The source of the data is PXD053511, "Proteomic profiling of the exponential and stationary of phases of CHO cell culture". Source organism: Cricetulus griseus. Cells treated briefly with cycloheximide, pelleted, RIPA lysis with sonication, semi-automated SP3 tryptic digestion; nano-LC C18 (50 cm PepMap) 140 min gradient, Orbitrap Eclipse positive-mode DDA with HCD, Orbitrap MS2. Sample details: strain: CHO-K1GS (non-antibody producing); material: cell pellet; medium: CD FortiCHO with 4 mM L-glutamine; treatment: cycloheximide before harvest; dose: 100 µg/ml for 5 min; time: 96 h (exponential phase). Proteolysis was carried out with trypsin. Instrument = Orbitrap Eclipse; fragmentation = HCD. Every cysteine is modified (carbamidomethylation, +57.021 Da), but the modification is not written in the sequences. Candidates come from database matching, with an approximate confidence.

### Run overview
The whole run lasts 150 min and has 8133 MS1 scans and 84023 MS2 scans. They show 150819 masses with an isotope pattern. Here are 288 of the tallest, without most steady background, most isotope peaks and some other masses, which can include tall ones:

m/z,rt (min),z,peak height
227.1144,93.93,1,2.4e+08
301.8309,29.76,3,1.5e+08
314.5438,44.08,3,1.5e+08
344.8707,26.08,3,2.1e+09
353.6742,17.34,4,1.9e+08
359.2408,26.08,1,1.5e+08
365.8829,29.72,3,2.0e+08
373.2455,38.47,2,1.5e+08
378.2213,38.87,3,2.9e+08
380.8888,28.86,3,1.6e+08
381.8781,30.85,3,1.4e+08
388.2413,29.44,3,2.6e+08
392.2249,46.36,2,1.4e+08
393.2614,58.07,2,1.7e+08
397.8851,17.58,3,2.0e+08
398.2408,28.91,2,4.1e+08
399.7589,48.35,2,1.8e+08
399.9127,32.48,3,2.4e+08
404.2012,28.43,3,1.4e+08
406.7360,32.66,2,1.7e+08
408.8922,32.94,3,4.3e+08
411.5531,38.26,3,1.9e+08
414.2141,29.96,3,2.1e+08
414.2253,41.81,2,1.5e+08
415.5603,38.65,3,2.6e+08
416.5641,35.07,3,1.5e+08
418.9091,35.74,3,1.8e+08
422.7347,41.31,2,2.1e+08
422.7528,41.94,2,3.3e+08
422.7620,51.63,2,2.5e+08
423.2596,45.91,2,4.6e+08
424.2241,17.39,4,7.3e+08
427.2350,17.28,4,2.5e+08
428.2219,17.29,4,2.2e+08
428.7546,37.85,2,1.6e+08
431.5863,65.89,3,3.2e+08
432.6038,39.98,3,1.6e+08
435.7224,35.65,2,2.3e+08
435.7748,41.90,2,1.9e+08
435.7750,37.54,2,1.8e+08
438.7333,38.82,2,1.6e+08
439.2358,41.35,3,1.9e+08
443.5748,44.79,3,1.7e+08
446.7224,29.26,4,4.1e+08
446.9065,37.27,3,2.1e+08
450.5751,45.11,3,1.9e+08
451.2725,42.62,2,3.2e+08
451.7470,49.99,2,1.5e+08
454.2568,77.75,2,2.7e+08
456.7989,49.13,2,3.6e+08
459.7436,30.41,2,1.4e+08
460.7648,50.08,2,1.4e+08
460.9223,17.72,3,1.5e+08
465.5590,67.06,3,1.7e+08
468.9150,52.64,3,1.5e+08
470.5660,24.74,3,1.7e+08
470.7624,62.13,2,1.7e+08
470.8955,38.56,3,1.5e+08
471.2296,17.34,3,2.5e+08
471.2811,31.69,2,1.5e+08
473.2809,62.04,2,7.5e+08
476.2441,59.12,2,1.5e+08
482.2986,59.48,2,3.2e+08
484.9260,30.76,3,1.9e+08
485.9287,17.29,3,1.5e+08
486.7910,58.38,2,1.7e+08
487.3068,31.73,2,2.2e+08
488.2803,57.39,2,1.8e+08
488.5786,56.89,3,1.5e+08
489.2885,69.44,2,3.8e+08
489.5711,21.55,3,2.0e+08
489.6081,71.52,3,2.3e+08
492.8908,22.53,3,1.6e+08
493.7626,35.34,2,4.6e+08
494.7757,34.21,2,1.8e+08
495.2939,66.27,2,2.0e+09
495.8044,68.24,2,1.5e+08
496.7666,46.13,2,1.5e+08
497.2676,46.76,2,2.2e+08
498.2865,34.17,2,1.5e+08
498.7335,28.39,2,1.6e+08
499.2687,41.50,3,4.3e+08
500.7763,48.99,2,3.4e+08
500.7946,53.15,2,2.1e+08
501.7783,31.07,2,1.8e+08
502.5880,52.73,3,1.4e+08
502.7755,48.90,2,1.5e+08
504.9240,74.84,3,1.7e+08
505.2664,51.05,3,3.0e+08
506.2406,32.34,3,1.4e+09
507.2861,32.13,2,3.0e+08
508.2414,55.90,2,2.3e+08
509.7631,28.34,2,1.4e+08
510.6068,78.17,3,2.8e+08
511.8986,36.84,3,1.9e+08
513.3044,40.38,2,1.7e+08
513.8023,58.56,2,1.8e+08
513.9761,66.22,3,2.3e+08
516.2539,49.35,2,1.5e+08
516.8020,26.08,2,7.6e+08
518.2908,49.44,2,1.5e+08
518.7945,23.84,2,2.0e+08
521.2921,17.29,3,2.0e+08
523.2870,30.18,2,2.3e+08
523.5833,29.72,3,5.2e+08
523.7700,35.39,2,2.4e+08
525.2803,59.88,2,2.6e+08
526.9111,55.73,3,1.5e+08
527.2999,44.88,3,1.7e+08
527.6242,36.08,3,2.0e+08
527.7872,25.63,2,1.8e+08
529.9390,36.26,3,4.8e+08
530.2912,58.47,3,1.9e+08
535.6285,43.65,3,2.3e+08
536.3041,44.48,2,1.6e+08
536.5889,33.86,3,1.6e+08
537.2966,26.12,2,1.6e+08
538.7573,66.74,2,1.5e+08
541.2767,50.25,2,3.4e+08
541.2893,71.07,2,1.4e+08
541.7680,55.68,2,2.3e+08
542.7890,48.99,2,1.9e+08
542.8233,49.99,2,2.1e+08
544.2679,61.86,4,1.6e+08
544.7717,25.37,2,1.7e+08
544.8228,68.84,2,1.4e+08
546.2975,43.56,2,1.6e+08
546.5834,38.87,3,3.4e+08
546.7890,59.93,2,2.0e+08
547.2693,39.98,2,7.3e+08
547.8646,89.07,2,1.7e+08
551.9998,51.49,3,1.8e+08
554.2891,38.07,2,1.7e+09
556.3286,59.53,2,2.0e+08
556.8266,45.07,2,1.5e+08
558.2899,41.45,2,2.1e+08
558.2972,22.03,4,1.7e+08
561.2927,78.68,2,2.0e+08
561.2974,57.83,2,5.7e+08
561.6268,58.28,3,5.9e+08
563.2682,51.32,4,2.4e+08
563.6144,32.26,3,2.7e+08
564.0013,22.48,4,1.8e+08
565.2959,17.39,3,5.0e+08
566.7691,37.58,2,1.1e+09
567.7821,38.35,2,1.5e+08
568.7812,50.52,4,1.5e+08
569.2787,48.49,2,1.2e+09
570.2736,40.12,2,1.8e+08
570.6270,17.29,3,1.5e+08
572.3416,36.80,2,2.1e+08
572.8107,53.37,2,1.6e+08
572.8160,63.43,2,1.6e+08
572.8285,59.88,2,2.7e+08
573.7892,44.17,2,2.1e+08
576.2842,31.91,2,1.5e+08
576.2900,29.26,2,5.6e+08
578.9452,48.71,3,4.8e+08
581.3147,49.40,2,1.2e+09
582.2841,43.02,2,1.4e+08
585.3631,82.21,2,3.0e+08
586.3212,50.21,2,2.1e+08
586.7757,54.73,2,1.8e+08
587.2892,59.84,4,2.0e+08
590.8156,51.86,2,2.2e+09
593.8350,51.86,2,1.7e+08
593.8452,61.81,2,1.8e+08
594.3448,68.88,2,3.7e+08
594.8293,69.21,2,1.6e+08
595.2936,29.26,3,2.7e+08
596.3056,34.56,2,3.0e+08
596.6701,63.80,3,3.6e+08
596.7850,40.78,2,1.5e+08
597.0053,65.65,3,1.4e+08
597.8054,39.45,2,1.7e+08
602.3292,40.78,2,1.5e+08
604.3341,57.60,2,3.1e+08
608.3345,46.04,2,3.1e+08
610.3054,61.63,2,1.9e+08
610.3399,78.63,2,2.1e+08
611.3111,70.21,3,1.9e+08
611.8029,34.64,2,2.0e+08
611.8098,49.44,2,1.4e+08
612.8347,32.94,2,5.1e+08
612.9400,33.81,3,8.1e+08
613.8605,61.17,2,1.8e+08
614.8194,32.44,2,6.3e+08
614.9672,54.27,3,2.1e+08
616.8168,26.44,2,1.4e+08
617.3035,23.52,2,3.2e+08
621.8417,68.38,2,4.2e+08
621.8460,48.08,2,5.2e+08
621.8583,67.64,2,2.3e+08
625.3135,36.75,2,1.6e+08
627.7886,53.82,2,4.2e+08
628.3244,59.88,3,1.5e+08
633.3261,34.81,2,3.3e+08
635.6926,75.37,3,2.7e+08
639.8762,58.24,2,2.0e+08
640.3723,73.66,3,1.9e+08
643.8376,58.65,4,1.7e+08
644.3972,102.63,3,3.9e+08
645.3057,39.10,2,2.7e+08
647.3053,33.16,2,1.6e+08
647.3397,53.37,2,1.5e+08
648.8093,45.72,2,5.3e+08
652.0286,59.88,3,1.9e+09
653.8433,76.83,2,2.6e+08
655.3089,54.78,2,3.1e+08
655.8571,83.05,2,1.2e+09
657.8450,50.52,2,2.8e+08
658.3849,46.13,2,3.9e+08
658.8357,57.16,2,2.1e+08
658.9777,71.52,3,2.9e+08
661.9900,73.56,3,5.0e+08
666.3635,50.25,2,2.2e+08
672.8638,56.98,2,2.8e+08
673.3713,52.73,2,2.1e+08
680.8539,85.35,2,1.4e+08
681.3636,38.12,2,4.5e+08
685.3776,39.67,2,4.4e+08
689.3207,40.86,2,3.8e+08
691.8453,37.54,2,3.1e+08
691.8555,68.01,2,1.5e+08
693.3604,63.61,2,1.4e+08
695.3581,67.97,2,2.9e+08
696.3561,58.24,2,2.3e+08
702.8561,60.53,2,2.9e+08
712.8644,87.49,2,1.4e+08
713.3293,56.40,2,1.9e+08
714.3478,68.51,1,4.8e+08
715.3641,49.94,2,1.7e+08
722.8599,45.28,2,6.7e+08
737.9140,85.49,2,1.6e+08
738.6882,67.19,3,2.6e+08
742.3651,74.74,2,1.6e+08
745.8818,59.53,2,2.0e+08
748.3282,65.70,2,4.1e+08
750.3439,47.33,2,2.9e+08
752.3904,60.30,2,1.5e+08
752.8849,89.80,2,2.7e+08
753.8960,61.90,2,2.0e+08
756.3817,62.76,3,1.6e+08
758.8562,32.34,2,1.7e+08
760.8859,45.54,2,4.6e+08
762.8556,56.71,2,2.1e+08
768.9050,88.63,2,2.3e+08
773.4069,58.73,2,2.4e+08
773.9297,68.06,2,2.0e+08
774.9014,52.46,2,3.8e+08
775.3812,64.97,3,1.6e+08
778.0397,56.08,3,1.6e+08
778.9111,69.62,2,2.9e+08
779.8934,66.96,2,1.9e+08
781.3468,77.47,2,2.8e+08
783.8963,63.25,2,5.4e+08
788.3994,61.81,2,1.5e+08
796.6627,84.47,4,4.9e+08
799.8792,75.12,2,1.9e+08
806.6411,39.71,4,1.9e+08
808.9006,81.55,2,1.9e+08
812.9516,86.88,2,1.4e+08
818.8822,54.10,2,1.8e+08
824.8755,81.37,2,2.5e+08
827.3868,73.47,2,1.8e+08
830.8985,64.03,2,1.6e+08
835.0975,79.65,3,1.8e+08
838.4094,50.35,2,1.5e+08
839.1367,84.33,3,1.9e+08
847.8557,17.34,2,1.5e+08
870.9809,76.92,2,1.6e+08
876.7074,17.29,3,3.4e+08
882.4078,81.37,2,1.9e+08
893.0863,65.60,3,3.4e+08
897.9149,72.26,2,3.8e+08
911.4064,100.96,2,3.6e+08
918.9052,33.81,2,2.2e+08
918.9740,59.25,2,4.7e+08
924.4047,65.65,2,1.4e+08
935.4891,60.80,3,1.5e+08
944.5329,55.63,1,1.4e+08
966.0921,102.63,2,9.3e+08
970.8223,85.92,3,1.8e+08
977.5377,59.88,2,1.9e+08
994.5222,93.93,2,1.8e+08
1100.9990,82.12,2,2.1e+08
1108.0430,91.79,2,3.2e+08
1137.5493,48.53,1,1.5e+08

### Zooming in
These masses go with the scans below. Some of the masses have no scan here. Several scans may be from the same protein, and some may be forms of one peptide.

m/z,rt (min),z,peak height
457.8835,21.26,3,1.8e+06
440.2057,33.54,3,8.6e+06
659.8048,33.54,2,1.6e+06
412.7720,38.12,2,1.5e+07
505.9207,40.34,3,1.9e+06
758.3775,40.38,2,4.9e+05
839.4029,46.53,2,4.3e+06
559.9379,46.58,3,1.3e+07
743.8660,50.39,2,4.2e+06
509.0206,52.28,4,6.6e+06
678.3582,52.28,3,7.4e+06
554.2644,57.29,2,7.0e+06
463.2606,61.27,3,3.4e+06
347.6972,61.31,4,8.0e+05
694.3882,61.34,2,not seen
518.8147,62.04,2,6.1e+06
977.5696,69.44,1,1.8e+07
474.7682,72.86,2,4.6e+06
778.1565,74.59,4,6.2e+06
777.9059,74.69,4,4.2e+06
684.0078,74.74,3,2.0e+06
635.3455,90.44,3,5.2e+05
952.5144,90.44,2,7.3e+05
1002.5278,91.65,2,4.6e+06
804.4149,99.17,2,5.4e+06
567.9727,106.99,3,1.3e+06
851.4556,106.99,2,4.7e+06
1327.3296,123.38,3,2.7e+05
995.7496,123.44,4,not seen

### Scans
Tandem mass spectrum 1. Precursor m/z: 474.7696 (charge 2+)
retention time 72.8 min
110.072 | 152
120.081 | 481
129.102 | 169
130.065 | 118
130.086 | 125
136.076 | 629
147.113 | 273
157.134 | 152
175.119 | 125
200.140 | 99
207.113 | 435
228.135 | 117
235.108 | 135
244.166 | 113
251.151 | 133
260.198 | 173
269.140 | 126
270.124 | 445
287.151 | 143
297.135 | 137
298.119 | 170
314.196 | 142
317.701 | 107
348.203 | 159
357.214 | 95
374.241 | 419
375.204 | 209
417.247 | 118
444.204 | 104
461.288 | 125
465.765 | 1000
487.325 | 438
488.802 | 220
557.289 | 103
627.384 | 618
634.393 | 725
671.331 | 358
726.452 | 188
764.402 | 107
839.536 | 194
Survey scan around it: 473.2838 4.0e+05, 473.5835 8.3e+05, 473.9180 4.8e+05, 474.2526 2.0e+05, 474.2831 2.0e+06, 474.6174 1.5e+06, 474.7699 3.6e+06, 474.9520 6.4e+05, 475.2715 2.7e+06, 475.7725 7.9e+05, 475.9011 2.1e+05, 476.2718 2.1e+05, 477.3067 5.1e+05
Fragment annotation: precursor-H2O++ at 465.765; y(5) at 634.393; Imm-F at 120.081; y(4) at 487.325; y(3) at 374.241; b(5)-H2O at 671.331; y(1) at 147.113; internal-FIN at 375.204; y(2) at 260.198; b(2)-NH3 at 298.119; y(1)-H2O at 129.102; a(2) at 287.151; b(2)-H2O at 297.135; y(1)-NH3 at 130.086; internal-IN at 228.135; y(4)++ at 244.166; y(5)++ at 317.701; b(3)-H2O at 444.204; b(4)-H2O at 557.289; internal-IN-CO at 200.140; y(3)-NH3 at 357.214
Sequence: QWFINIK - confident
Probable second peptide in the scan: YAPLHLVPLIER, 3+, precursor 474.28. Ions: y(1) at 175.119; b(2) at 235.108; y(3) at 417.247; y(5) at 627.384; y(6) at 726.452; y(7) at 839.536

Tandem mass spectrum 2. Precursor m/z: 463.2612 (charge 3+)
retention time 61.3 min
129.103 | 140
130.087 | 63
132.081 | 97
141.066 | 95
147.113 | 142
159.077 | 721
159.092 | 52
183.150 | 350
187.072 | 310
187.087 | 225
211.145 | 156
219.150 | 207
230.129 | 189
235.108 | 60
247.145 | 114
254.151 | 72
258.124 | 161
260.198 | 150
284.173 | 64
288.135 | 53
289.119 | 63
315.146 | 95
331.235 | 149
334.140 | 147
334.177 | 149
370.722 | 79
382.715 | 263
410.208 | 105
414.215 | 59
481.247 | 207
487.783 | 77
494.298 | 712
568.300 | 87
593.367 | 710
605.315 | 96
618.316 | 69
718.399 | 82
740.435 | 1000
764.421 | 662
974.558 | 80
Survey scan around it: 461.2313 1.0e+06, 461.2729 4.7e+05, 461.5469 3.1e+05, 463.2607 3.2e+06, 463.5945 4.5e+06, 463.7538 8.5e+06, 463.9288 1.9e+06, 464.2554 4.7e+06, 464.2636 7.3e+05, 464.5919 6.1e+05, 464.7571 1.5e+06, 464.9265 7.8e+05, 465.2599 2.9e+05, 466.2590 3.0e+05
Fragment annotation: y(6) at 764.421; y(6)++ at 382.715; a(2) at 230.129; b(2) at 258.124; y(1) at 147.113; y(1)-H2O at 129.103; b(3) at 315.146; y(4) at 568.300; y(8) at 974.558; y(8)++ at 487.783; internal-GVP at 254.151; internal-PVFHH at 618.316; y(2) at 284.173; y(1)-NH3 at 130.087; b(4) at 414.215; Imm-W at 159.092
Sequence: AWGVPIPVFHHK - confident
Probable second peptide in the scan: DAFVYAIK, 2+, precursor 463.75. Ions: b(2) at 187.072; y(2) at 260.198; y(3) at 331.235; b(3) at 334.140; y(4) at 494.298; y(5) at 593.367; y(6) at 740.435

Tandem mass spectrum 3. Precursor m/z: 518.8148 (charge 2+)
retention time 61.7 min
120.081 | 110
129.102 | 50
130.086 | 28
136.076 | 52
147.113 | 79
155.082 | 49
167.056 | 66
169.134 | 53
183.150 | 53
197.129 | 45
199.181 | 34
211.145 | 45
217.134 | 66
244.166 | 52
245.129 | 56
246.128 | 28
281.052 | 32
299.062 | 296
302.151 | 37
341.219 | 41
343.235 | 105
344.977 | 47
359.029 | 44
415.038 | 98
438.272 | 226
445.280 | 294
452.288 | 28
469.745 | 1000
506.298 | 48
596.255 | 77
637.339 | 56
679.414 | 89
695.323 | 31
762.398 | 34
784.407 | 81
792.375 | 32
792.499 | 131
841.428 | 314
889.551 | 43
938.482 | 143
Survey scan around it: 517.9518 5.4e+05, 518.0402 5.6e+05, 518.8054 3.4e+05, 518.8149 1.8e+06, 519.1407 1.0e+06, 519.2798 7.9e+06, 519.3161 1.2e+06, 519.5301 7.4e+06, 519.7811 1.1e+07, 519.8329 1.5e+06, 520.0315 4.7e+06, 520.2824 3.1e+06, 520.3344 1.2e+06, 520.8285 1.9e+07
Fragment annotation: y(8)++ at 445.280; y(4) at 438.272; y(7) at 792.499; Imm-F at 120.081; y(6) at 679.414; y(1) at 147.113; a(2) at 217.134; b(2) at 245.129; y(2) at 244.166; y(1)-H2O at 129.102; y(8) at 889.551; y(3) at 341.219; y(1)-NH3 at 130.086; internal-PLLQ at 452.288
Sequence: FPLLQPPPK - confident
Probable second peptide in the scan: VPGFMYPVK, 2+, precursor 519.28. Ions: b(2) at 197.129; y(3) at 343.235; y(4) at 506.298; y(5) at 637.339; b(6) at 695.323; y(6) at 784.407; b(7) at 792.375; y(7) at 841.428; y(8) at 938.482

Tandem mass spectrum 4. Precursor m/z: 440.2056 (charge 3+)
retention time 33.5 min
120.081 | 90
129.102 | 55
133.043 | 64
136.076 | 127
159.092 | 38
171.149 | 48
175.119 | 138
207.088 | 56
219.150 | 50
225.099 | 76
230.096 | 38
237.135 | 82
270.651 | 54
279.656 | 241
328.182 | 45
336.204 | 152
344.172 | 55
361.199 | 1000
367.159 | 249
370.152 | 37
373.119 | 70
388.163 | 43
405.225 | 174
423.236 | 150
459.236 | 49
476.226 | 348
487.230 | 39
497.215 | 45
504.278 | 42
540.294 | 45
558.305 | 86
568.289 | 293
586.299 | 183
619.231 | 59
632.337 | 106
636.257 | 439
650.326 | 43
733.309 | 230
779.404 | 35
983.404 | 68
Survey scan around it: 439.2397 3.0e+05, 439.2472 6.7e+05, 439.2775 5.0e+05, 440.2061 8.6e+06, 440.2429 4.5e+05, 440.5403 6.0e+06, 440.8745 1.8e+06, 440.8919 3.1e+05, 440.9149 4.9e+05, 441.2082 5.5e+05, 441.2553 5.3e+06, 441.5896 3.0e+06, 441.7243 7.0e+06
Fragment annotation: y(2) at 361.199; y(4) at 636.257; y(3) at 476.226; b(5)-H2O at 568.289; y(5)++ at 367.159; y(5) at 733.309; b(5) at 586.299; b(4)-H2O at 405.225; b(3) at 336.204; b(4) at 423.236; y(1) at 175.119; Imm-Y at 136.076; a(5) at 558.305; internal-VH at 237.135; internal-HS at 225.099; internal-PCD at 373.119; y(7) at 983.404; Imm-C(cam) at 133.043; y(4)-NH3 at 619.231; internal-HS-H2O at 207.088; y(2)-NH3 at 344.172; a(2) at 171.149; internal-HSY at 388.163; internal-VHSY at 487.230; Imm-W at 159.092; internal-HSY-H2O at 370.152
Sequence: VVHSYPCDWR - confident

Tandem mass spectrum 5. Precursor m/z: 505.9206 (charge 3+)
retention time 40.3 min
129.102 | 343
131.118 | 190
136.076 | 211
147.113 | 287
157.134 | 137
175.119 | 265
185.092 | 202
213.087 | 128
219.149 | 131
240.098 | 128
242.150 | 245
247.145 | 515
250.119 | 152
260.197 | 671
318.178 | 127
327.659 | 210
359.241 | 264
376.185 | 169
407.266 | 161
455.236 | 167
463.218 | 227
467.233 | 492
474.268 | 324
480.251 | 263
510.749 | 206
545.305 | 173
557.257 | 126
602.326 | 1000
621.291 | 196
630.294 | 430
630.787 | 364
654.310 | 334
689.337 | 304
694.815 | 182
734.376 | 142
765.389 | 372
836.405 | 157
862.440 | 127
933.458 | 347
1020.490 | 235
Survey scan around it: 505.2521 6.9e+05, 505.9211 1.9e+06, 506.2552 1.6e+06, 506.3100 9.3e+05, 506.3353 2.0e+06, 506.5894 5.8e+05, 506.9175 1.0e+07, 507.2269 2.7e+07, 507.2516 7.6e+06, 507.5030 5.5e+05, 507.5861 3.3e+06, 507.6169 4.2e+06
Fragment annotation: y(6) at 602.326; y(7) at 765.389; b(6) at 654.310; y(4) at 474.268; y(1) at 175.119; y(3) at 359.241; y(9)++ at 480.251; Imm-Y at 136.076; b(6)++ at 327.659; a(2) at 185.092; y(5) at 545.305; b(7)++ at 376.185; b(2) at 213.087; y(8) at 862.440; b(5) at 557.257
Sequence: DPSKEPPYGADALR - confident
Probable second peptide in the scan: LQQESPFSFHGNK, 3+, precursor 506.92. Ions: y(1) at 147.113; b(2) at 242.150; y(3) at 318.178; y(4) at 455.236; y(6) at 689.337; y(7) at 836.405; y(8) at 933.458; y(9) at 1020.490

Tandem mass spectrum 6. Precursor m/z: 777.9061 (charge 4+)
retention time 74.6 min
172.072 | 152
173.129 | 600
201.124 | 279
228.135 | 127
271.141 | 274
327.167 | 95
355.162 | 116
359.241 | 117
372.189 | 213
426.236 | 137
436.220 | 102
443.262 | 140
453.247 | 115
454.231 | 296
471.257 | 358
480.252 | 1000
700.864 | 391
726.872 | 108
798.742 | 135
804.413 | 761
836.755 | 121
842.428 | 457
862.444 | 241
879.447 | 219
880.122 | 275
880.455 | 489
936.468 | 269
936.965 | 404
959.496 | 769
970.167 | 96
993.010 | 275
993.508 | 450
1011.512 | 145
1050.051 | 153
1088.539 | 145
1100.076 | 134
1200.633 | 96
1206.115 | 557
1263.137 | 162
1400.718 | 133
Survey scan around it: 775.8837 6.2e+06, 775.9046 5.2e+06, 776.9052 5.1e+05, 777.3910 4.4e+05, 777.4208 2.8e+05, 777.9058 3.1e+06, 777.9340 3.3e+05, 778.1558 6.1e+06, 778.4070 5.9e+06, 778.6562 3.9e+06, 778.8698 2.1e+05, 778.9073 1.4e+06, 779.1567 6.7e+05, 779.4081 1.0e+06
Compared with scan 5, this peptide measures about 1592.86 Da heavier. Recurring here: that scan's y(3), y(8) and y(9)++.
Fragment annotation: y(9)++ at 480.252; y(9) at 959.496; y(23)+++ at 804.413; a(2) at 173.129; y(23)++ at 1206.115; y(25)+++ isotope at 880.455; y(24)+++ at 842.428; b(10)-H2O at 993.508; y(18)++ isotope at 936.965; y(13)++ at 700.864; b(5) at 471.257; b(5)-NH3 at 454.231; b(2) at 201.124; y(25)+++ at 880.122; y(19)++ at 993.010; internal-GNV at 271.141; y(18)++ at 936.468; y(8) at 862.444; y(17)++ at 879.447; b(4) at 372.189; y(24)++ at 1263.137; internal-GN at 172.072; y(10) at 1088.539; b(10) at 1011.512; a(5) at 443.262; y(21)++ at 1100.076; y(13) at 1400.718; internal-IN at 228.135; y(3) at 359.241; b(4)-NH3 at 355.162; b(5)-H2O at 453.247; y(28)+++ at 970.167
Sequence: SLGNVINPDTIINGGKDPSKEPPYGADALR - confident

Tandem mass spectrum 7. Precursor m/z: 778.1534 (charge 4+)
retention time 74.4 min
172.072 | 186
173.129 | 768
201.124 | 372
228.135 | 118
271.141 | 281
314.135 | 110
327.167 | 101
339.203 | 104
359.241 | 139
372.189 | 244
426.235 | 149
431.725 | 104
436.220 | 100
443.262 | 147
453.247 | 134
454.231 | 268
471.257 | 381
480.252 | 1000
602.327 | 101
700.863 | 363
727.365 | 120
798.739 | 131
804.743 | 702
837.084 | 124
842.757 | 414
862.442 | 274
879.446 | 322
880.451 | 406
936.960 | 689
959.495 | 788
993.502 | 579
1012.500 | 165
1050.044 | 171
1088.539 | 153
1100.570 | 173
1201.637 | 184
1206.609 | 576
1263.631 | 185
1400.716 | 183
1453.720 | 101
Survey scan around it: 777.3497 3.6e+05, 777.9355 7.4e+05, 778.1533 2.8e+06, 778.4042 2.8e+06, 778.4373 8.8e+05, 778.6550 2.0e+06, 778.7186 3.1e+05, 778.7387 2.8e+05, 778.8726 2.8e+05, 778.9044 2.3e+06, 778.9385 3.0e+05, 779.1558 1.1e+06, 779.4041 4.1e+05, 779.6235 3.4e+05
Compared with scan 6, the neutral mass is about 0.99 Da heavier. Shared peaks include that scan's y(3), y(8), y(9), y(9)++, y(10), y(13), y(13)++ and y(17)++. Shifted by that mass, divided by the ion's charge: scan 6's y(18)++ to 936.960, y(19)++ to 993.502, y(21)++ to 1100.570, y(23)++ to 1206.609, y(23)+++ to 804.743.
Fragment annotation: y(9)++ at 480.252; y(9) at 959.495; a(2) at 173.129; y(23)+++ at 804.743; y(18)++ at 936.960; y(19)++ at 993.502; y(23)++ at 1206.609; y(24)+++ at 842.757; y(25)+++ at 880.451; b(5) at 471.257; b(2) at 201.124; y(13)++ at 700.863; y(17)++ at 879.446; internal-GNV at 271.141; y(8) at 862.442; b(5)-NH3 at 454.231; b(4) at 372.189; internal-GN at 172.072; y(24)++ at 1263.631; y(13) at 1400.716; y(21)++ at 1100.570; y(20)++ at 1050.044; y(10) at 1088.539; a(5) at 443.262; y(3) at 359.241; b(5)-H2O at 453.247; internal-IN at 228.135; internal-PDT at 314.135; y(8)++ at 431.725; y(6) at 602.327
Sequence: SLGNVINPDTIIN[Deamidated]GGKDPSKEPPYGADALR - confident

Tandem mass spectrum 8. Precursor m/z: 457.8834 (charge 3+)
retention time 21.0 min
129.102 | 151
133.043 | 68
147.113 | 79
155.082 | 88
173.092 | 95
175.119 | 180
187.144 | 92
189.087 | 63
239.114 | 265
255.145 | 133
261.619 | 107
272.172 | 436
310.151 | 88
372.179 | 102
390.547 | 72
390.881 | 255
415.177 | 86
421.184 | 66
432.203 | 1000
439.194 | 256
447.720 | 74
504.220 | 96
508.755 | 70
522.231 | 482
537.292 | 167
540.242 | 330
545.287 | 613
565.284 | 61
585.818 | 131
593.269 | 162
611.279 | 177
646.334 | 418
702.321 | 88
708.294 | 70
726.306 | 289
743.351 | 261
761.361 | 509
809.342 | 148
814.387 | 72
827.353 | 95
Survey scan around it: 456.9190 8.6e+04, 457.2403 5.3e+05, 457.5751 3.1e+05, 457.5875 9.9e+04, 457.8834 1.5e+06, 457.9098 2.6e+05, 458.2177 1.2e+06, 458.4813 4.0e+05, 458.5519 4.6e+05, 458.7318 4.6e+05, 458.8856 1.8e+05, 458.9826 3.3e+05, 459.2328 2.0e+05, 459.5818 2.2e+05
Fragment annotation: y(3) at 432.203; y(4) at 545.287; y(6) at 761.361; b(5)-H2O at 522.231; y(2) at 272.172; y(5) at 646.334; b(5) at 540.242; b(7) at 726.306; b(2) at 239.114; y(6)-H2O at 743.351; b(4) at 439.194; y(1) at 175.119; b(6) at 611.279; b(6)-H2O at 593.269; b(8)-H2O at 809.342; y(2)-NH3 at 255.145; b(5)-H2O++ at 261.619; y(6)-H2O++ at 372.179; internal-TA at 173.092; b(8) at 827.353; internal-TA-H2O at 155.082; b(3) at 310.151; y(3)-NH3 at 415.177; y(7)-H2O at 814.387; b(7)-H2O at 708.294; Imm-C(cam) at 133.043; b(4)-H2O at 421.184
Sequence: HTAETADTLCPR - confident

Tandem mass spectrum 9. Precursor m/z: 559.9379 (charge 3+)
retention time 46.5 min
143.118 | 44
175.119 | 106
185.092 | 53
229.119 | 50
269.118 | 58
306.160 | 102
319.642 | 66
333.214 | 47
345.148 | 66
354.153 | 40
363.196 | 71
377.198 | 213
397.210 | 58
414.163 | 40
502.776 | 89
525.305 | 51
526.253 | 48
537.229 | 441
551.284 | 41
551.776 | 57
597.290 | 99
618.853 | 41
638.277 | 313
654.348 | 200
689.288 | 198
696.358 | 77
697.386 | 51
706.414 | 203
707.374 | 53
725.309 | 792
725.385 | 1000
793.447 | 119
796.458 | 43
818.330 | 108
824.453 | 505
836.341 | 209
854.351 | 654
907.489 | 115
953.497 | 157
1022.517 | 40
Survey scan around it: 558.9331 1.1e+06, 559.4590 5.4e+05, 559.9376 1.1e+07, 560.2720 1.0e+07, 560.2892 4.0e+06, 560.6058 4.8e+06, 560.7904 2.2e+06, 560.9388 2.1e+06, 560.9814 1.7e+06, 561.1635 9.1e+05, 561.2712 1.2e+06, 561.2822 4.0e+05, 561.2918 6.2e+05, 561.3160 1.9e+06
Fragment annotation: b(7) at 725.385; y(6) at 725.309; y(7) at 854.351; b(8) at 824.453; y(4) at 537.229; y(5) at 638.277; y(3) at 377.198; y(7)-H2O at 836.341; b(6) at 654.348; b(9) at 953.497; y(1) at 175.119; y(2) at 306.160; internal-PGLEEA at 597.290; b(7)++ at 363.196; y(5)++ at 319.642; y(4)++ at 269.118; internal-PGLE at 397.210; b(7)-H2O at 707.374; b(5) at 525.305; a(7) at 697.386; internal-VE at 229.119; internal-PGLEE at 526.253; a(8) at 796.458; y(6)-H2O++ at 354.153; b(10)-H2O at 1022.517
Sequence: KPGLEEAVESTCAMR - confident
Probable second peptide in the scan: DPNSPLYSVK, 2+, precursor 560.29. Ions: y(3) at 333.214; b(4) at 414.163; y(6) at 706.414; y(7) at 793.447; y(8) at 907.489

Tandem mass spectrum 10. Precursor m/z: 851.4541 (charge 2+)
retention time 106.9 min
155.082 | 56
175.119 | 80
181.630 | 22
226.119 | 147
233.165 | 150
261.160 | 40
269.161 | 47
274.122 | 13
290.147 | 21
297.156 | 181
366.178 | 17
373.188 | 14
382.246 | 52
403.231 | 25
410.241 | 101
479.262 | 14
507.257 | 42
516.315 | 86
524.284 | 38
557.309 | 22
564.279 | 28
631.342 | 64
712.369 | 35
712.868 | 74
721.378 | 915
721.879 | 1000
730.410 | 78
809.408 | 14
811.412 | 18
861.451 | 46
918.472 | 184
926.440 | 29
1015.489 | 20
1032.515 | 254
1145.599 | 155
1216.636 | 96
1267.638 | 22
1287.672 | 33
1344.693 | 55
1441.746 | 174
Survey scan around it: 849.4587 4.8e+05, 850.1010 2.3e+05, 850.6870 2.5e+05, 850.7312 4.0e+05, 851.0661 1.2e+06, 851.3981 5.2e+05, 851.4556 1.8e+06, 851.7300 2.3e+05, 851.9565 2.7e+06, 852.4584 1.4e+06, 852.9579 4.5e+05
Fragment annotation: y(14)++ isotope at 721.879; y(14)++ at 721.378; y(9) at 1032.515; y(8) at 918.472; internal-PGAA at 297.156; y(14) at 1441.746; y(10) at 1145.599; a(2) at 233.165; internal-PGA at 226.119; internal-PGAAL at 410.241; y(11) at 1216.636; y(4) at 516.315; y(1) at 175.119; y(6) at 730.410; y(14)-NH3++ at 712.868; y(5) at 631.342; internal-PG at 155.082; y(13) at 1344.693; y(7) at 861.451; b(2) at 261.160; internal-PGAALN at 524.284; y(14)-H2O++ at 712.369; y(12) at 1287.672; y(3) at 403.231; b(6) at 557.309; y(2) at 290.147; y(9)-NH3 at 1015.489
Sequence: FIPGAALNGMVDLLDR - confident

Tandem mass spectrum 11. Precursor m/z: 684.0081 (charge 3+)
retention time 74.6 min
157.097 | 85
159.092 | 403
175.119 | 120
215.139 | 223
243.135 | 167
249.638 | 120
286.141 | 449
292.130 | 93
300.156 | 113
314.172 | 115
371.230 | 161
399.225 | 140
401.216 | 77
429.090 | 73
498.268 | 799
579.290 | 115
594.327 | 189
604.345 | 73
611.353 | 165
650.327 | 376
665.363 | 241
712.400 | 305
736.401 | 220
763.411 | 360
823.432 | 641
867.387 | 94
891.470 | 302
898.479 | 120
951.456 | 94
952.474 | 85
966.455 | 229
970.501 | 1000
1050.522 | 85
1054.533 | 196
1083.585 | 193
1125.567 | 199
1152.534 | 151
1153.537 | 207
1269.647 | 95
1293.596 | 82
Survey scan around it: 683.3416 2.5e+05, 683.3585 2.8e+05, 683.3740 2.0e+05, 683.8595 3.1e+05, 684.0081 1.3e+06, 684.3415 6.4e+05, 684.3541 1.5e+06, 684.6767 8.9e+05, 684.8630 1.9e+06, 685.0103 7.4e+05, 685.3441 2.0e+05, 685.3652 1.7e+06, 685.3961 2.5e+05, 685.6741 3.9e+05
Fragment annotation: y(4) at 498.268; Imm-W at 159.092; y(6) at 712.400; b(9) at 966.455; b(10) isotope at 1153.537; y(5)-NH3 at 594.327; y(5) at 611.353; b(10) at 1152.534; y(7) at 898.479; y(1) at 175.119; y(4)++ at 249.638; b(8) at 867.387; y(3) at 401.216
Sequence: LVEEHGSDVWWTLPPER - confident
Probable second peptide in the scan: VGEIFSAAGAAFTK, 2+, precursor 684.86. Ions: b(2) at 157.097; b(3) at 286.141; b(4) at 399.225; y(7) at 665.363; y(8) at 736.401; y(9) at 823.432; y(10) at 970.501; y(11) at 1083.585; y(13) at 1269.647

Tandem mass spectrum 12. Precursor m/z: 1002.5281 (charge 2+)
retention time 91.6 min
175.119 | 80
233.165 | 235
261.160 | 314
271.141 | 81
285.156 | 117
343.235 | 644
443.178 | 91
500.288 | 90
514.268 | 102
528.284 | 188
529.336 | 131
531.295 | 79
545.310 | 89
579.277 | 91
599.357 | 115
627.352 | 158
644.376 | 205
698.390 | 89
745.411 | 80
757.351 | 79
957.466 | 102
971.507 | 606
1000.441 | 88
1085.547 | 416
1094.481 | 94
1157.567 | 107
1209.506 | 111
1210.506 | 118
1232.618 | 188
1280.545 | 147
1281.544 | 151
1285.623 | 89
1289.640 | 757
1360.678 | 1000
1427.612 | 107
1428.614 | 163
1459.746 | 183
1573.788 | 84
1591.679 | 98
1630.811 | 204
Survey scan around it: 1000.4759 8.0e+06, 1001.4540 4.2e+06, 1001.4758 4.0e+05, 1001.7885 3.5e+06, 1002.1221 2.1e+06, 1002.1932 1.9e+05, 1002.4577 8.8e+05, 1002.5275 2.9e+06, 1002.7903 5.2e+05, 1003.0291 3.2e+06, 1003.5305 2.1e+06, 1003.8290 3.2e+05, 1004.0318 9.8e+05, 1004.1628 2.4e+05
Fragment annotation: y(12) at 1289.640; y(3) at 343.235; y(9) at 971.507; y(10) at 1085.547; b(2) at 261.160; a(2) at 233.165; b(6) at 644.376; y(16) at 1630.811; b(5)-NH3 at 528.284; y(11) at 1232.618; y(14) at 1459.746; b(6)-NH3 at 627.352; y(5) at 529.336; internal-LGN at 285.156; internal-PETD at 443.178; b(7)-NH3 at 698.390; b(5) at 545.310; y(15) at 1573.788; internal-GNV at 271.141; y(7) at 745.411
Sequence: FLLGNVAGFNPETDSVPVK - confident

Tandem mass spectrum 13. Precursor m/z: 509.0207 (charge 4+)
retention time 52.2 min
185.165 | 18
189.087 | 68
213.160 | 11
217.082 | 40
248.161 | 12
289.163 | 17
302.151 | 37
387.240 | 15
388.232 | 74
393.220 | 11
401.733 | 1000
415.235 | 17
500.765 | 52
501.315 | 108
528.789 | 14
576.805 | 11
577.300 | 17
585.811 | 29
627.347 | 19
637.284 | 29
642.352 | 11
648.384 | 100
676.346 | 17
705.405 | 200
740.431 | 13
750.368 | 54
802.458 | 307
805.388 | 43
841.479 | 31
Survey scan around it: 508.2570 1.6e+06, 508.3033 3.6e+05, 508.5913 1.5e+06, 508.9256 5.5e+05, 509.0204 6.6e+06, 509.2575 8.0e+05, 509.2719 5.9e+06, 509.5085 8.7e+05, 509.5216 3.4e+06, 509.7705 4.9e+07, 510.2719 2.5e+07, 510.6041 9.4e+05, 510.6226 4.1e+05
Fragment annotation: b(6) at 750.368; y(7) at 841.479; y(10)++ at 585.811; b(5) at 637.284; y(5) at 627.347; y(10)-NH3++ at 577.300; y(9)++ at 528.789; y(6) at 740.431; y(2) at 248.161; y(11)++ at 642.352; y(10)-H2O++ at 576.805
Sequence: TKDEYLINSQTIEHITK - fairly confident
Probable second peptide in the scan: DTPGFIVNR, 2+, precursor 509.77. Ions: b(2) at 217.082; y(2) at 289.163; y(3) at 388.232; y(4) at 501.315; y(5) at 648.384; y(6) at 705.405; y(7) at 802.458

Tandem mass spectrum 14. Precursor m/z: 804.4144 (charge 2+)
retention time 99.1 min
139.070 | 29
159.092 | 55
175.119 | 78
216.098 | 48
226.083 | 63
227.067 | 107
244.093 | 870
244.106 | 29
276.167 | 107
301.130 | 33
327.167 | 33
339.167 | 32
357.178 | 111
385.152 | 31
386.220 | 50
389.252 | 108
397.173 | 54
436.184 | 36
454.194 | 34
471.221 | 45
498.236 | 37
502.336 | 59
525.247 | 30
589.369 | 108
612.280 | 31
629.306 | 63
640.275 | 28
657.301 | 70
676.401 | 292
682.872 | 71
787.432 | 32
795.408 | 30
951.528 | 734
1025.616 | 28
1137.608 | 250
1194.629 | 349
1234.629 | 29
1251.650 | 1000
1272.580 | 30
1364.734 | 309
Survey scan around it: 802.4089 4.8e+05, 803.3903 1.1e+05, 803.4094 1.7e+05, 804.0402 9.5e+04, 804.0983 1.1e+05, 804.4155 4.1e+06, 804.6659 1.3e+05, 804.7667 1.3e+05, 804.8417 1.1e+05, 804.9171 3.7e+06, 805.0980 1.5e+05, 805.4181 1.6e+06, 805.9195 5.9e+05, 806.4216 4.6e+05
Fragment annotation: y(11) at 1251.650; b(2) at 244.093; y(8) at 951.528; y(10) at 1194.629; y(12) at 1364.734; y(6) at 676.401; y(9) at 1137.608; b(3) at 357.178; y(5) at 589.369; y(3) at 389.252; b(2)-NH3 at 227.067; y(2) at 276.167; y(1) at 175.119; y(12)++ at 682.872; b(6) at 657.301; b(2)-H2O at 226.083; a(6) at 629.306; y(4) at 502.336; Imm-W at 159.092; b(4)-NH3 at 397.173; a(2) at 216.098; b(5) at 471.221; b(5)-NH3 at 454.194; internal-GGW at 301.130; b(3)-H2O at 339.167; y(7)-NH3 at 787.432; precursor-H2O++ at 795.408; y(11)-NH3 at 1234.629; b(6)-NH3 at 640.275
Sequence: DQLGGWFQSSLLTR - confident

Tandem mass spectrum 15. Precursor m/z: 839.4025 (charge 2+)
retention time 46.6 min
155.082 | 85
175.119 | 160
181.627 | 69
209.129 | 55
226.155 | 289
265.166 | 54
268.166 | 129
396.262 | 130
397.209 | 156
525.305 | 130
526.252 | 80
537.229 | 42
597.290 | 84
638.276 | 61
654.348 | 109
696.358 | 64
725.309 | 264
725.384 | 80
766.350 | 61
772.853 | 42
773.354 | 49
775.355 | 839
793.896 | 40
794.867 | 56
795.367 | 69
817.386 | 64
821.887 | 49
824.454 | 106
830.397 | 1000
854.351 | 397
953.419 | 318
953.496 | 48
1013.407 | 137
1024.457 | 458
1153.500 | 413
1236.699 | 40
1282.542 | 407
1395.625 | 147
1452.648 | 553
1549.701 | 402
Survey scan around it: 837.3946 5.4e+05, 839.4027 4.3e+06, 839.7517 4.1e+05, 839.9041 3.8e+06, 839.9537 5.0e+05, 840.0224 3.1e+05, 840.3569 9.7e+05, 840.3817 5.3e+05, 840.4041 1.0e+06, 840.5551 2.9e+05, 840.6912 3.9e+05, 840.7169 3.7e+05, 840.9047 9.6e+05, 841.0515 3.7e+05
The same neutral mass as scan 9, in a different charge state and at about the same time. The peaks in common include that scan's b(7), b(8), b(9), y(1), y(4), y(5), y(6) and y(7).
Fragment annotation: precursor-H2O++ at 830.397; y(14)++ at 775.355; y(13) at 1452.648; y(9) at 1024.457; y(10) at 1153.500; y(11) at 1282.542; y(14) at 1549.701; y(7) at 854.351; y(8) at 953.419; b(2) at 226.155; y(6) at 725.309; y(1) at 175.119; internal-PGLE at 397.209; y(12) at 1395.625; b(4) at 396.262; b(5) at 525.305; internal-PGL at 268.166; b(6) at 654.348; b(8) at 824.454; internal-PG at 155.082; internal-PGLEEA at 597.290; internal-PGLEE at 526.252; b(7) at 725.384; y(14)-H2O++ at 766.350; y(5) at 638.276; b(2)-NH3 at 209.129; b(3)-H2O at 265.166; b(9) at 953.496; y(4) at 537.229
Sequence: KPGLEEAVESTCAMR - confident

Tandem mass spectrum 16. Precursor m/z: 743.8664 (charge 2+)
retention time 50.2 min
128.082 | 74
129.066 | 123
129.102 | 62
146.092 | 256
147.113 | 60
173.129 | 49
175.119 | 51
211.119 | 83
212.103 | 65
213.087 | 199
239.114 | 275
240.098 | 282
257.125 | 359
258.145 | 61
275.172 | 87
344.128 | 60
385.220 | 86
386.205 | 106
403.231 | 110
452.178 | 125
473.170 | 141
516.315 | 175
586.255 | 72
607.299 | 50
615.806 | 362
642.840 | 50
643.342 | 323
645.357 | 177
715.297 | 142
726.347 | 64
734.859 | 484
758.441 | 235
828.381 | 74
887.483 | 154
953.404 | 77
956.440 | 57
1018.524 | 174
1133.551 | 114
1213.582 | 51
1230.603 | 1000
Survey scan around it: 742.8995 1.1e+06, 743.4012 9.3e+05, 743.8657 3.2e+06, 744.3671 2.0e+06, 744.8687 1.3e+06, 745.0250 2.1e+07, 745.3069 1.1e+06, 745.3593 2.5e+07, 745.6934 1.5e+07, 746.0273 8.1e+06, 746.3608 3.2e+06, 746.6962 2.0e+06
Fragment annotation: y(10) at 1230.603; precursor-H2O++ at 734.859; y(10)++ at 615.806; b(2) at 257.125; b(2)-NH3 at 240.098; b(2)-H2O at 239.114; y(6) at 758.441; internal-PD at 213.087; y(5) at 645.357; y(4) at 516.315; y(8) at 1018.524; y(7) at 887.483; internal-PDMELE at 715.297; internal-PDME at 473.170; b(4)-NH3 at 452.178; y(9) at 1133.551; y(3) at 403.231; y(3)-NH3 at 386.205; y(2) at 275.172; y(3)-H2O at 385.220; b(8)-H2O at 953.404; internal-PDMEL at 586.255; y(1)-H2O at 129.102; y(2)-NH3 at 258.145; internal-PDM at 344.128; y(1) at 147.113; y(10)-NH3 at 1213.582; y(10)-NH3++ at 607.299
Sequence: QQPDMELEIQQK - confident

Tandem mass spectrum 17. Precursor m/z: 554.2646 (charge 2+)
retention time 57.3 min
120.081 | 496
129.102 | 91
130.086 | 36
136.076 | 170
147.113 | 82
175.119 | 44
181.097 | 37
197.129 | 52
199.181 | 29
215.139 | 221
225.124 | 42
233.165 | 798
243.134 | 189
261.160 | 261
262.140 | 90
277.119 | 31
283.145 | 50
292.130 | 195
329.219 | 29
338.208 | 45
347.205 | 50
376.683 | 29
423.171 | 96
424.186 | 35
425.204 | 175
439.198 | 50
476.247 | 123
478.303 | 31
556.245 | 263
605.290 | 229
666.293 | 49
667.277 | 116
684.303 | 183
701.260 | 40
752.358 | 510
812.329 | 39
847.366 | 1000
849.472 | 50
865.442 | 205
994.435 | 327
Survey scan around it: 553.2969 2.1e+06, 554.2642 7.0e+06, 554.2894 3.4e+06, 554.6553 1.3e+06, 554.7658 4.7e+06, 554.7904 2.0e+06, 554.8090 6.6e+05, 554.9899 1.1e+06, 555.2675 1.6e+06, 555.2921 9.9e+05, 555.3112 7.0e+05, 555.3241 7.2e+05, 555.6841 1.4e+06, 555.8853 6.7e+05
Fragment annotation: y(6) at 847.366; a(2) at 233.165; Imm-F at 120.081; y(7) at 994.435; y(4) at 556.245; b(2) at 261.160; internal-YQ at 292.130; y(5) at 684.303; y(3) at 425.204; Imm-Y at 136.076; y(5)-NH3 at 667.277; internal-YQM at 423.171; y(1)-H2O at 129.102; y(2) at 262.140; y(1) at 147.113; internal-FYQ at 439.198; b(5)-NH3 at 666.293; y(1)-NH3 at 130.086; y(6)++ at 424.186
Sequence: LFYQMYDK - confident

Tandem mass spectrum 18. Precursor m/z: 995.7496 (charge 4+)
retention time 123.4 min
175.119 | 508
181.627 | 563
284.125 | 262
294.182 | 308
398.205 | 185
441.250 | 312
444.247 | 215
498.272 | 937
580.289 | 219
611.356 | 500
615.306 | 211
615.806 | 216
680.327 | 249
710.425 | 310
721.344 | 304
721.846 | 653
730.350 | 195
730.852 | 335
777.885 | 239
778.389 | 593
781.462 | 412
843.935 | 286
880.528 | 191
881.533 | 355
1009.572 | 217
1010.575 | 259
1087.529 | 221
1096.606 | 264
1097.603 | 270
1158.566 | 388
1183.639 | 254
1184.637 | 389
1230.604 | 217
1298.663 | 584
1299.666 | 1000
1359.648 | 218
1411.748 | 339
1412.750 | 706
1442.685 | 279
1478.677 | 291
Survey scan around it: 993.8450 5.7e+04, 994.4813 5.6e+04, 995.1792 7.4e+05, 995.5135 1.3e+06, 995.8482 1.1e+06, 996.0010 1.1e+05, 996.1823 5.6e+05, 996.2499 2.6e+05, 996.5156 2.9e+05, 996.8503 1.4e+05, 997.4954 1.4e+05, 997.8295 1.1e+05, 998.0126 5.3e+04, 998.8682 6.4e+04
Fragment annotation: y(13) at 1478.677; y(23)++ at 1359.648; y(4) at 444.247
Sequence: LASLTDGSSPVSFLIWTTQPWTIPANQAVCYMPEAK - tentative
Probable second peptide in the scan: TGPAATTLSDTAAAETLIDSSEVAVIGFFK, 3+, precursor 995.18. Ions: y(2) at 294.182; b(5) at 398.205; y(3) at 441.250; y(4) at 498.272; y(5) at 611.356; y(6) at 710.425; y(7) at 781.462; y(8) at 880.528; y(9) at 1009.572; b(12) at 1087.529; y(10) at 1096.606; b(13) at 1158.566; y(11) at 1183.639; y(12) at 1298.663; y(13) at 1411.748

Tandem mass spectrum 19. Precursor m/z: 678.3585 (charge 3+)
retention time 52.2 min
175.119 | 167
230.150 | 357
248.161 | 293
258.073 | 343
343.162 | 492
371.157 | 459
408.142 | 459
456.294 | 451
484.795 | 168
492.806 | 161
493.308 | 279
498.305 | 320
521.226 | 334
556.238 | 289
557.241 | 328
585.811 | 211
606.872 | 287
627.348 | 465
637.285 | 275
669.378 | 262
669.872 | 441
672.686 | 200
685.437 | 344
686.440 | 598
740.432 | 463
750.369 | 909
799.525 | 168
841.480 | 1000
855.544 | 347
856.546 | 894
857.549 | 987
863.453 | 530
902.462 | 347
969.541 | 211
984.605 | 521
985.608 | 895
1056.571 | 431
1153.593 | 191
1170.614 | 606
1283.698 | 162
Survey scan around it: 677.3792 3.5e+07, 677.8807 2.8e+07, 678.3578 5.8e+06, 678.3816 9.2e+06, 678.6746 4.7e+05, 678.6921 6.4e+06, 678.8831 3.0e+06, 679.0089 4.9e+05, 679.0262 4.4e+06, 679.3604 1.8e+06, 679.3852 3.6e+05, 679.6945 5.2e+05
The same neutral mass as scan 13, at another charge and at about the same time. Recurring here: scan 13's b(5), b(6), y(2), y(5), y(6), y(7) and y(10)++.
Fragment annotation: y(7) at 841.480; b(6) at 750.369; y(10) at 1170.614; b(7) at 863.453; y(5) at 627.348; y(6) at 740.432; internal-DEY at 408.142; y(9) at 1056.571; b(2) at 230.150; y(15)++ at 902.462; internal-DEYL at 521.226; y(4) at 498.305; y(2) at 248.161; b(5) at 637.285; y(10)++ at 585.811; y(8) at 969.541; precursor-NH3+++ at 672.686; y(10)-NH3 at 1153.593; y(11) at 1283.698
Sequence: TKDEYLINSQTIEHITK - confident

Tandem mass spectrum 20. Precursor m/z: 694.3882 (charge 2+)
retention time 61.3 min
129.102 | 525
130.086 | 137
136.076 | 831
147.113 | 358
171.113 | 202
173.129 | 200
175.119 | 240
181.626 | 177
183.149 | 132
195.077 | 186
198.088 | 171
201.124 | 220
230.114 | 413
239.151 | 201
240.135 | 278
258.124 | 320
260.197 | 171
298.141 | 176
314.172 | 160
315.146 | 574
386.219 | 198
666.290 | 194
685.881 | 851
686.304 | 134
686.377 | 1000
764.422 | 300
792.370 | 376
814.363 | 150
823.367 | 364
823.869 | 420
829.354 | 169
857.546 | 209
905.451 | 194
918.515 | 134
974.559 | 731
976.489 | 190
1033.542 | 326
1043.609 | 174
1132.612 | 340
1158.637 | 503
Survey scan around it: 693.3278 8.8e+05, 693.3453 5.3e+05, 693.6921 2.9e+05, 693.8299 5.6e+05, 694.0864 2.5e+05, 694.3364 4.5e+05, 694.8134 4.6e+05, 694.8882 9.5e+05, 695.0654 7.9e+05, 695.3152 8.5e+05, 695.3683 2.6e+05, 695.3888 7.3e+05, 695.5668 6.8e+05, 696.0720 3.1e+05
Same neutral mass as scan 2, in a different charge state and at about the same time. Shared peaks include scan 2's b(2), b(3), y(1), y(6) and y(8).
Fragment annotation: y(8) at 974.559; b(3) at 315.146; y(1)-H2O at 129.102; y(1) at 147.113; b(2) at 258.124; y(6) at 764.422; y(1)-NH3 at 130.086
Sequence: AWGVPIPVFHHK - fairly confident

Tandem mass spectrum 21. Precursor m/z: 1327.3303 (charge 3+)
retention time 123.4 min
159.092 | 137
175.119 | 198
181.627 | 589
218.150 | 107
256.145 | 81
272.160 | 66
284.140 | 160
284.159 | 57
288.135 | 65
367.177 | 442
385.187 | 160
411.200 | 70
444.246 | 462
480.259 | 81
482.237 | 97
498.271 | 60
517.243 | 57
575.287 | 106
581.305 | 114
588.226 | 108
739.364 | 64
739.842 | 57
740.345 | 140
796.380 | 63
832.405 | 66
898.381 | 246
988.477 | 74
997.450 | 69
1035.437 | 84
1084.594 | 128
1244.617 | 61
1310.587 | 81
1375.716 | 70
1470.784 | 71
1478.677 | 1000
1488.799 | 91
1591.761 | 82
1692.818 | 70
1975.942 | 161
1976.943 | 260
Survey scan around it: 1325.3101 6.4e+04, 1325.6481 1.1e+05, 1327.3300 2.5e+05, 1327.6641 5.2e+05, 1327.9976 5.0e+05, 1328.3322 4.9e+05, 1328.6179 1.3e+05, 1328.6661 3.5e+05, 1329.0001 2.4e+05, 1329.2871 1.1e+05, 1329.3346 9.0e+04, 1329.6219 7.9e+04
Fragment annotation: y(13) at 1478.677; y(4) at 444.246; internal-PWT-H2O at 367.177; y(17) isotope at 1976.943; y(7) at 898.381; y(17) at 1975.942; internal-PW at 284.140; internal-PWT at 385.187; Imm-W at 159.092; internal-PANQAV at 581.305; y(2) at 218.150; y(5) at 575.287; internal-PANQA at 482.237; b(15) at 1488.799; y(14) at 1591.761; y(11) at 1310.587; internal-PW-CO at 256.145; y(17)++ at 988.477; b(15)-H2O at 1470.784; y(15) at 1692.818; b(14) at 1375.716; internal-PANQ at 411.200; y(8) at 997.450; b(9) at 832.405; b(3) at 272.160; internal-WT at 288.135; y(14)++ at 796.380; b(13)-H2O at 1244.617; internal-PWTI at 498.271; internal-WTTQ at 517.243; y(13)++ at 739.842; internal-SPV at 284.159
Sequence: LASLTDGSSPVSFLIWTTQPWTIPANQAVCYMPEAK - fairly confident

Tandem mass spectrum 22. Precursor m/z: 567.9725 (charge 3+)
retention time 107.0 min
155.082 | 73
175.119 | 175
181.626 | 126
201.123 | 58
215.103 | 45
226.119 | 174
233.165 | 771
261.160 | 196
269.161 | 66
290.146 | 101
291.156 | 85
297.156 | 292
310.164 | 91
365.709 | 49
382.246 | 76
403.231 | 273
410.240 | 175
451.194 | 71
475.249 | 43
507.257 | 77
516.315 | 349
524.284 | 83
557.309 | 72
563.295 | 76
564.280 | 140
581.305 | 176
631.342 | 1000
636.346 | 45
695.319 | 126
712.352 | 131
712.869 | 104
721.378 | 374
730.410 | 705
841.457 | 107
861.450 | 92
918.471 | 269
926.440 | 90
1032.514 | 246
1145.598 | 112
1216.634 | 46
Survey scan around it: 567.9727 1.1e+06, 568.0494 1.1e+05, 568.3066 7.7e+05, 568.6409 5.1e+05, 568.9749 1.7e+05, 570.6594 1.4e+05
Same neutral mass as scan 10, at another charge and at about the same time. Recurring here: scan 10's y(5), y(6), y(7), y(8), y(9), y(10), y(11) and y(14)++.
Fragment annotation: y(5) at 631.342; a(2) at 233.165; y(6) at 730.410; y(14)++ at 721.378; y(4) at 516.315; internal-PGAA at 297.156; y(3) at 403.231; y(8) at 918.471; y(9) at 1032.514; b(2) at 261.160; y(1) at 175.119; internal-PGAAL at 410.240; internal-PGA at 226.119; y(10) at 1145.598; b(9) at 841.457; y(14)-NH3++ at 712.869; y(2) at 290.146; y(7) at 861.450; internal-PGAALN at 524.284; internal-PG at 155.082; b(6) at 557.309; y(6)++ at 365.709; y(11) at 1216.634; internal-VD at 215.103
Sequence: FIPGAALNGMVDLLDR - confident

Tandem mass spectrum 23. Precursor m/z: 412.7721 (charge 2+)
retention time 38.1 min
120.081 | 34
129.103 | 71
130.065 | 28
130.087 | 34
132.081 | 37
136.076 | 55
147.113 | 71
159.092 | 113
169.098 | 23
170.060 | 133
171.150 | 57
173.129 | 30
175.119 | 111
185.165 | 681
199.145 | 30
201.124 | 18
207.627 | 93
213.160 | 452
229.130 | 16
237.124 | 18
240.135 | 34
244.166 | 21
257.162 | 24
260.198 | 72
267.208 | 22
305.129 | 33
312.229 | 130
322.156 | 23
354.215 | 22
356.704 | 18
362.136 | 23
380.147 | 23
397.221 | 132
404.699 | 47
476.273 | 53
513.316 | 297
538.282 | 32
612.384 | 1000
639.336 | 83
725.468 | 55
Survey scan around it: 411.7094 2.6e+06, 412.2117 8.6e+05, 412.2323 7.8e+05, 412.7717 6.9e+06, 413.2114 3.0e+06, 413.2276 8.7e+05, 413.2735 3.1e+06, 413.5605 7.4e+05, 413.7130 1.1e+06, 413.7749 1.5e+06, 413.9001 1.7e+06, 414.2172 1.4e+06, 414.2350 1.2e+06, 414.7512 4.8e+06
Fragment annotation: y(6) at 612.384; a(2) at 185.165; b(2) at 213.160; y(5) at 513.316; y(4)-NH3 at 397.221; b(3) at 312.229; y(1) at 175.119; y(4)++ at 207.627; internal-VV-CO at 171.150; y(7) at 725.468; internal-PAA at 240.135; internal-VV at 199.145; y(5)++ at 257.162; internal-PA at 169.098; y(2)-NH3 at 229.130
Sequence: VIVVPAAR - confident

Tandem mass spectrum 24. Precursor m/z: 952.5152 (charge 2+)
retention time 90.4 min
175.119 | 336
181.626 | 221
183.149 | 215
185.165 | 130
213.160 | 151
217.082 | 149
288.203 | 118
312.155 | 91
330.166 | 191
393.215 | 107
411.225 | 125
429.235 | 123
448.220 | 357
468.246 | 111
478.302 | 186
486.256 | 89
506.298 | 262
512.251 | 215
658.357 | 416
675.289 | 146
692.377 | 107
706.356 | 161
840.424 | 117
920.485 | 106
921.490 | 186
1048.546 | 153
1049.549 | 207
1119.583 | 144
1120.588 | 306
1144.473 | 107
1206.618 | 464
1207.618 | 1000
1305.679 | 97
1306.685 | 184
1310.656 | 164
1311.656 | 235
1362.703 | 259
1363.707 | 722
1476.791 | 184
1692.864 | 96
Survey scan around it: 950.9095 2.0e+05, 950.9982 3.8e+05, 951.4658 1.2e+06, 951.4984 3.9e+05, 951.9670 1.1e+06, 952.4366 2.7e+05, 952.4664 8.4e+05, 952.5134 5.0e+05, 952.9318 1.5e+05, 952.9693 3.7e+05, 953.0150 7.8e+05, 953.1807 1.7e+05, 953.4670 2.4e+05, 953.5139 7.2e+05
Fragment annotation: y(11) at 1206.618; y(1) at 175.119; y(13) at 1362.703; internal-LSE at 330.166; y(6) at 706.356; y(9) at 1048.546; b(2) at 213.160; y(10) at 1119.583; a(2) at 185.165; b(4)-H2O at 411.225; b(4) at 429.235; y(2) at 288.203; y(8) at 920.485; y(12) at 1305.679; internal-LSE-H2O at 312.155
Sequence: VLSELGVSAQTLSAMEIR - confident

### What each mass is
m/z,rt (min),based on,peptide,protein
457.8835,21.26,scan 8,HTAETADTLCPR,Iars2
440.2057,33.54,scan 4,VVHSYPCDWR,Iars2
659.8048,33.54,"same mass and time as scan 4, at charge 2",VVHSYPCDWR,Iars2
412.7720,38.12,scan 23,VIVVPAAR,Iars2
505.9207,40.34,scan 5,DPSKEPPYGADALR,Iars2
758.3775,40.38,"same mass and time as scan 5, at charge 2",DPSKEPPYGADALR,Iars2
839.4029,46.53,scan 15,KPGLEEAVESTCAMR,Iars2
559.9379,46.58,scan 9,KPGLEEAVESTCAMR,Iars2
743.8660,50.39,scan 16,QQPDMELEIQQK,Iars2
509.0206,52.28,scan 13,TKDEYLINSQTIEHITK,Iars2
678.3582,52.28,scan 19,TKDEYLINSQTIEHITK,Iars2
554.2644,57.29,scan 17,LFYQMYDK,Iars2
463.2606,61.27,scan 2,AWGVPIPVFHHK,Iars2
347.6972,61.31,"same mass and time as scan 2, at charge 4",AWGVPIPVFHHK,Iars2
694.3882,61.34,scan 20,AWGVPIPVFHHK,Iars2
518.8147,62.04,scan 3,FPLLQPPPK,Iars2
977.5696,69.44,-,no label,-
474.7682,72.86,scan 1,QWFINIK,Iars2
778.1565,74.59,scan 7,SLGNVINPDTIIN[Deamidated]GGKDPSKEPPYGADALR,Iars2
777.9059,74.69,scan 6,SLGNVINPDTIINGGKDPSKEPPYGADALR,Iars2
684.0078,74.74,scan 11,LVEEHGSDVWWTLPPER,Iars2
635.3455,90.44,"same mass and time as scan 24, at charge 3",VLSELGVSAQTLSAMEIR,Iars2
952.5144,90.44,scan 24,VLSELGVSAQTLSAMEIR,Iars2
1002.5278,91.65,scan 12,FLLGNVAGFNPETDSVPVK,Iars2
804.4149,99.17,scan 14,DQLGGWFQSSLLTR,Iars2
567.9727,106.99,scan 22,FIPGAALNGMVDLLDR,Iars2
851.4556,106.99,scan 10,FIPGAALNGMVDLLDR,Iars2
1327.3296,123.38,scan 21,LASLTDGSSPVSFLIWTTQPWTIPANQAVCYMPEAK,Iars2
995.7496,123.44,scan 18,LASLTDGSSPVSFLIWTTQPWTIPANQAVCYMPEAK (uncertain),"Iars2, if the peptide is right"

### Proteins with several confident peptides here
- Scans 1, 2, 3, 4, 5, 6, 7, 8, 9, 10, 11, 12, 13, 14, 15, 16, 17, 19, 20, 21, 22, 23 and 24: 18 peptides of Isoleucine--tRNA ligase, mitochondrial (Iars2, A0A8C2MXZ6). These scans cover residues 79-90, 164-181, 226-233, 273-317, 459-468, 480-486, 501-516, 527-572, 626-639, 668-697, 732-750, 872-886, 977-984 and 993-1004 of its 1012 residues. Scan 18 may belong here too.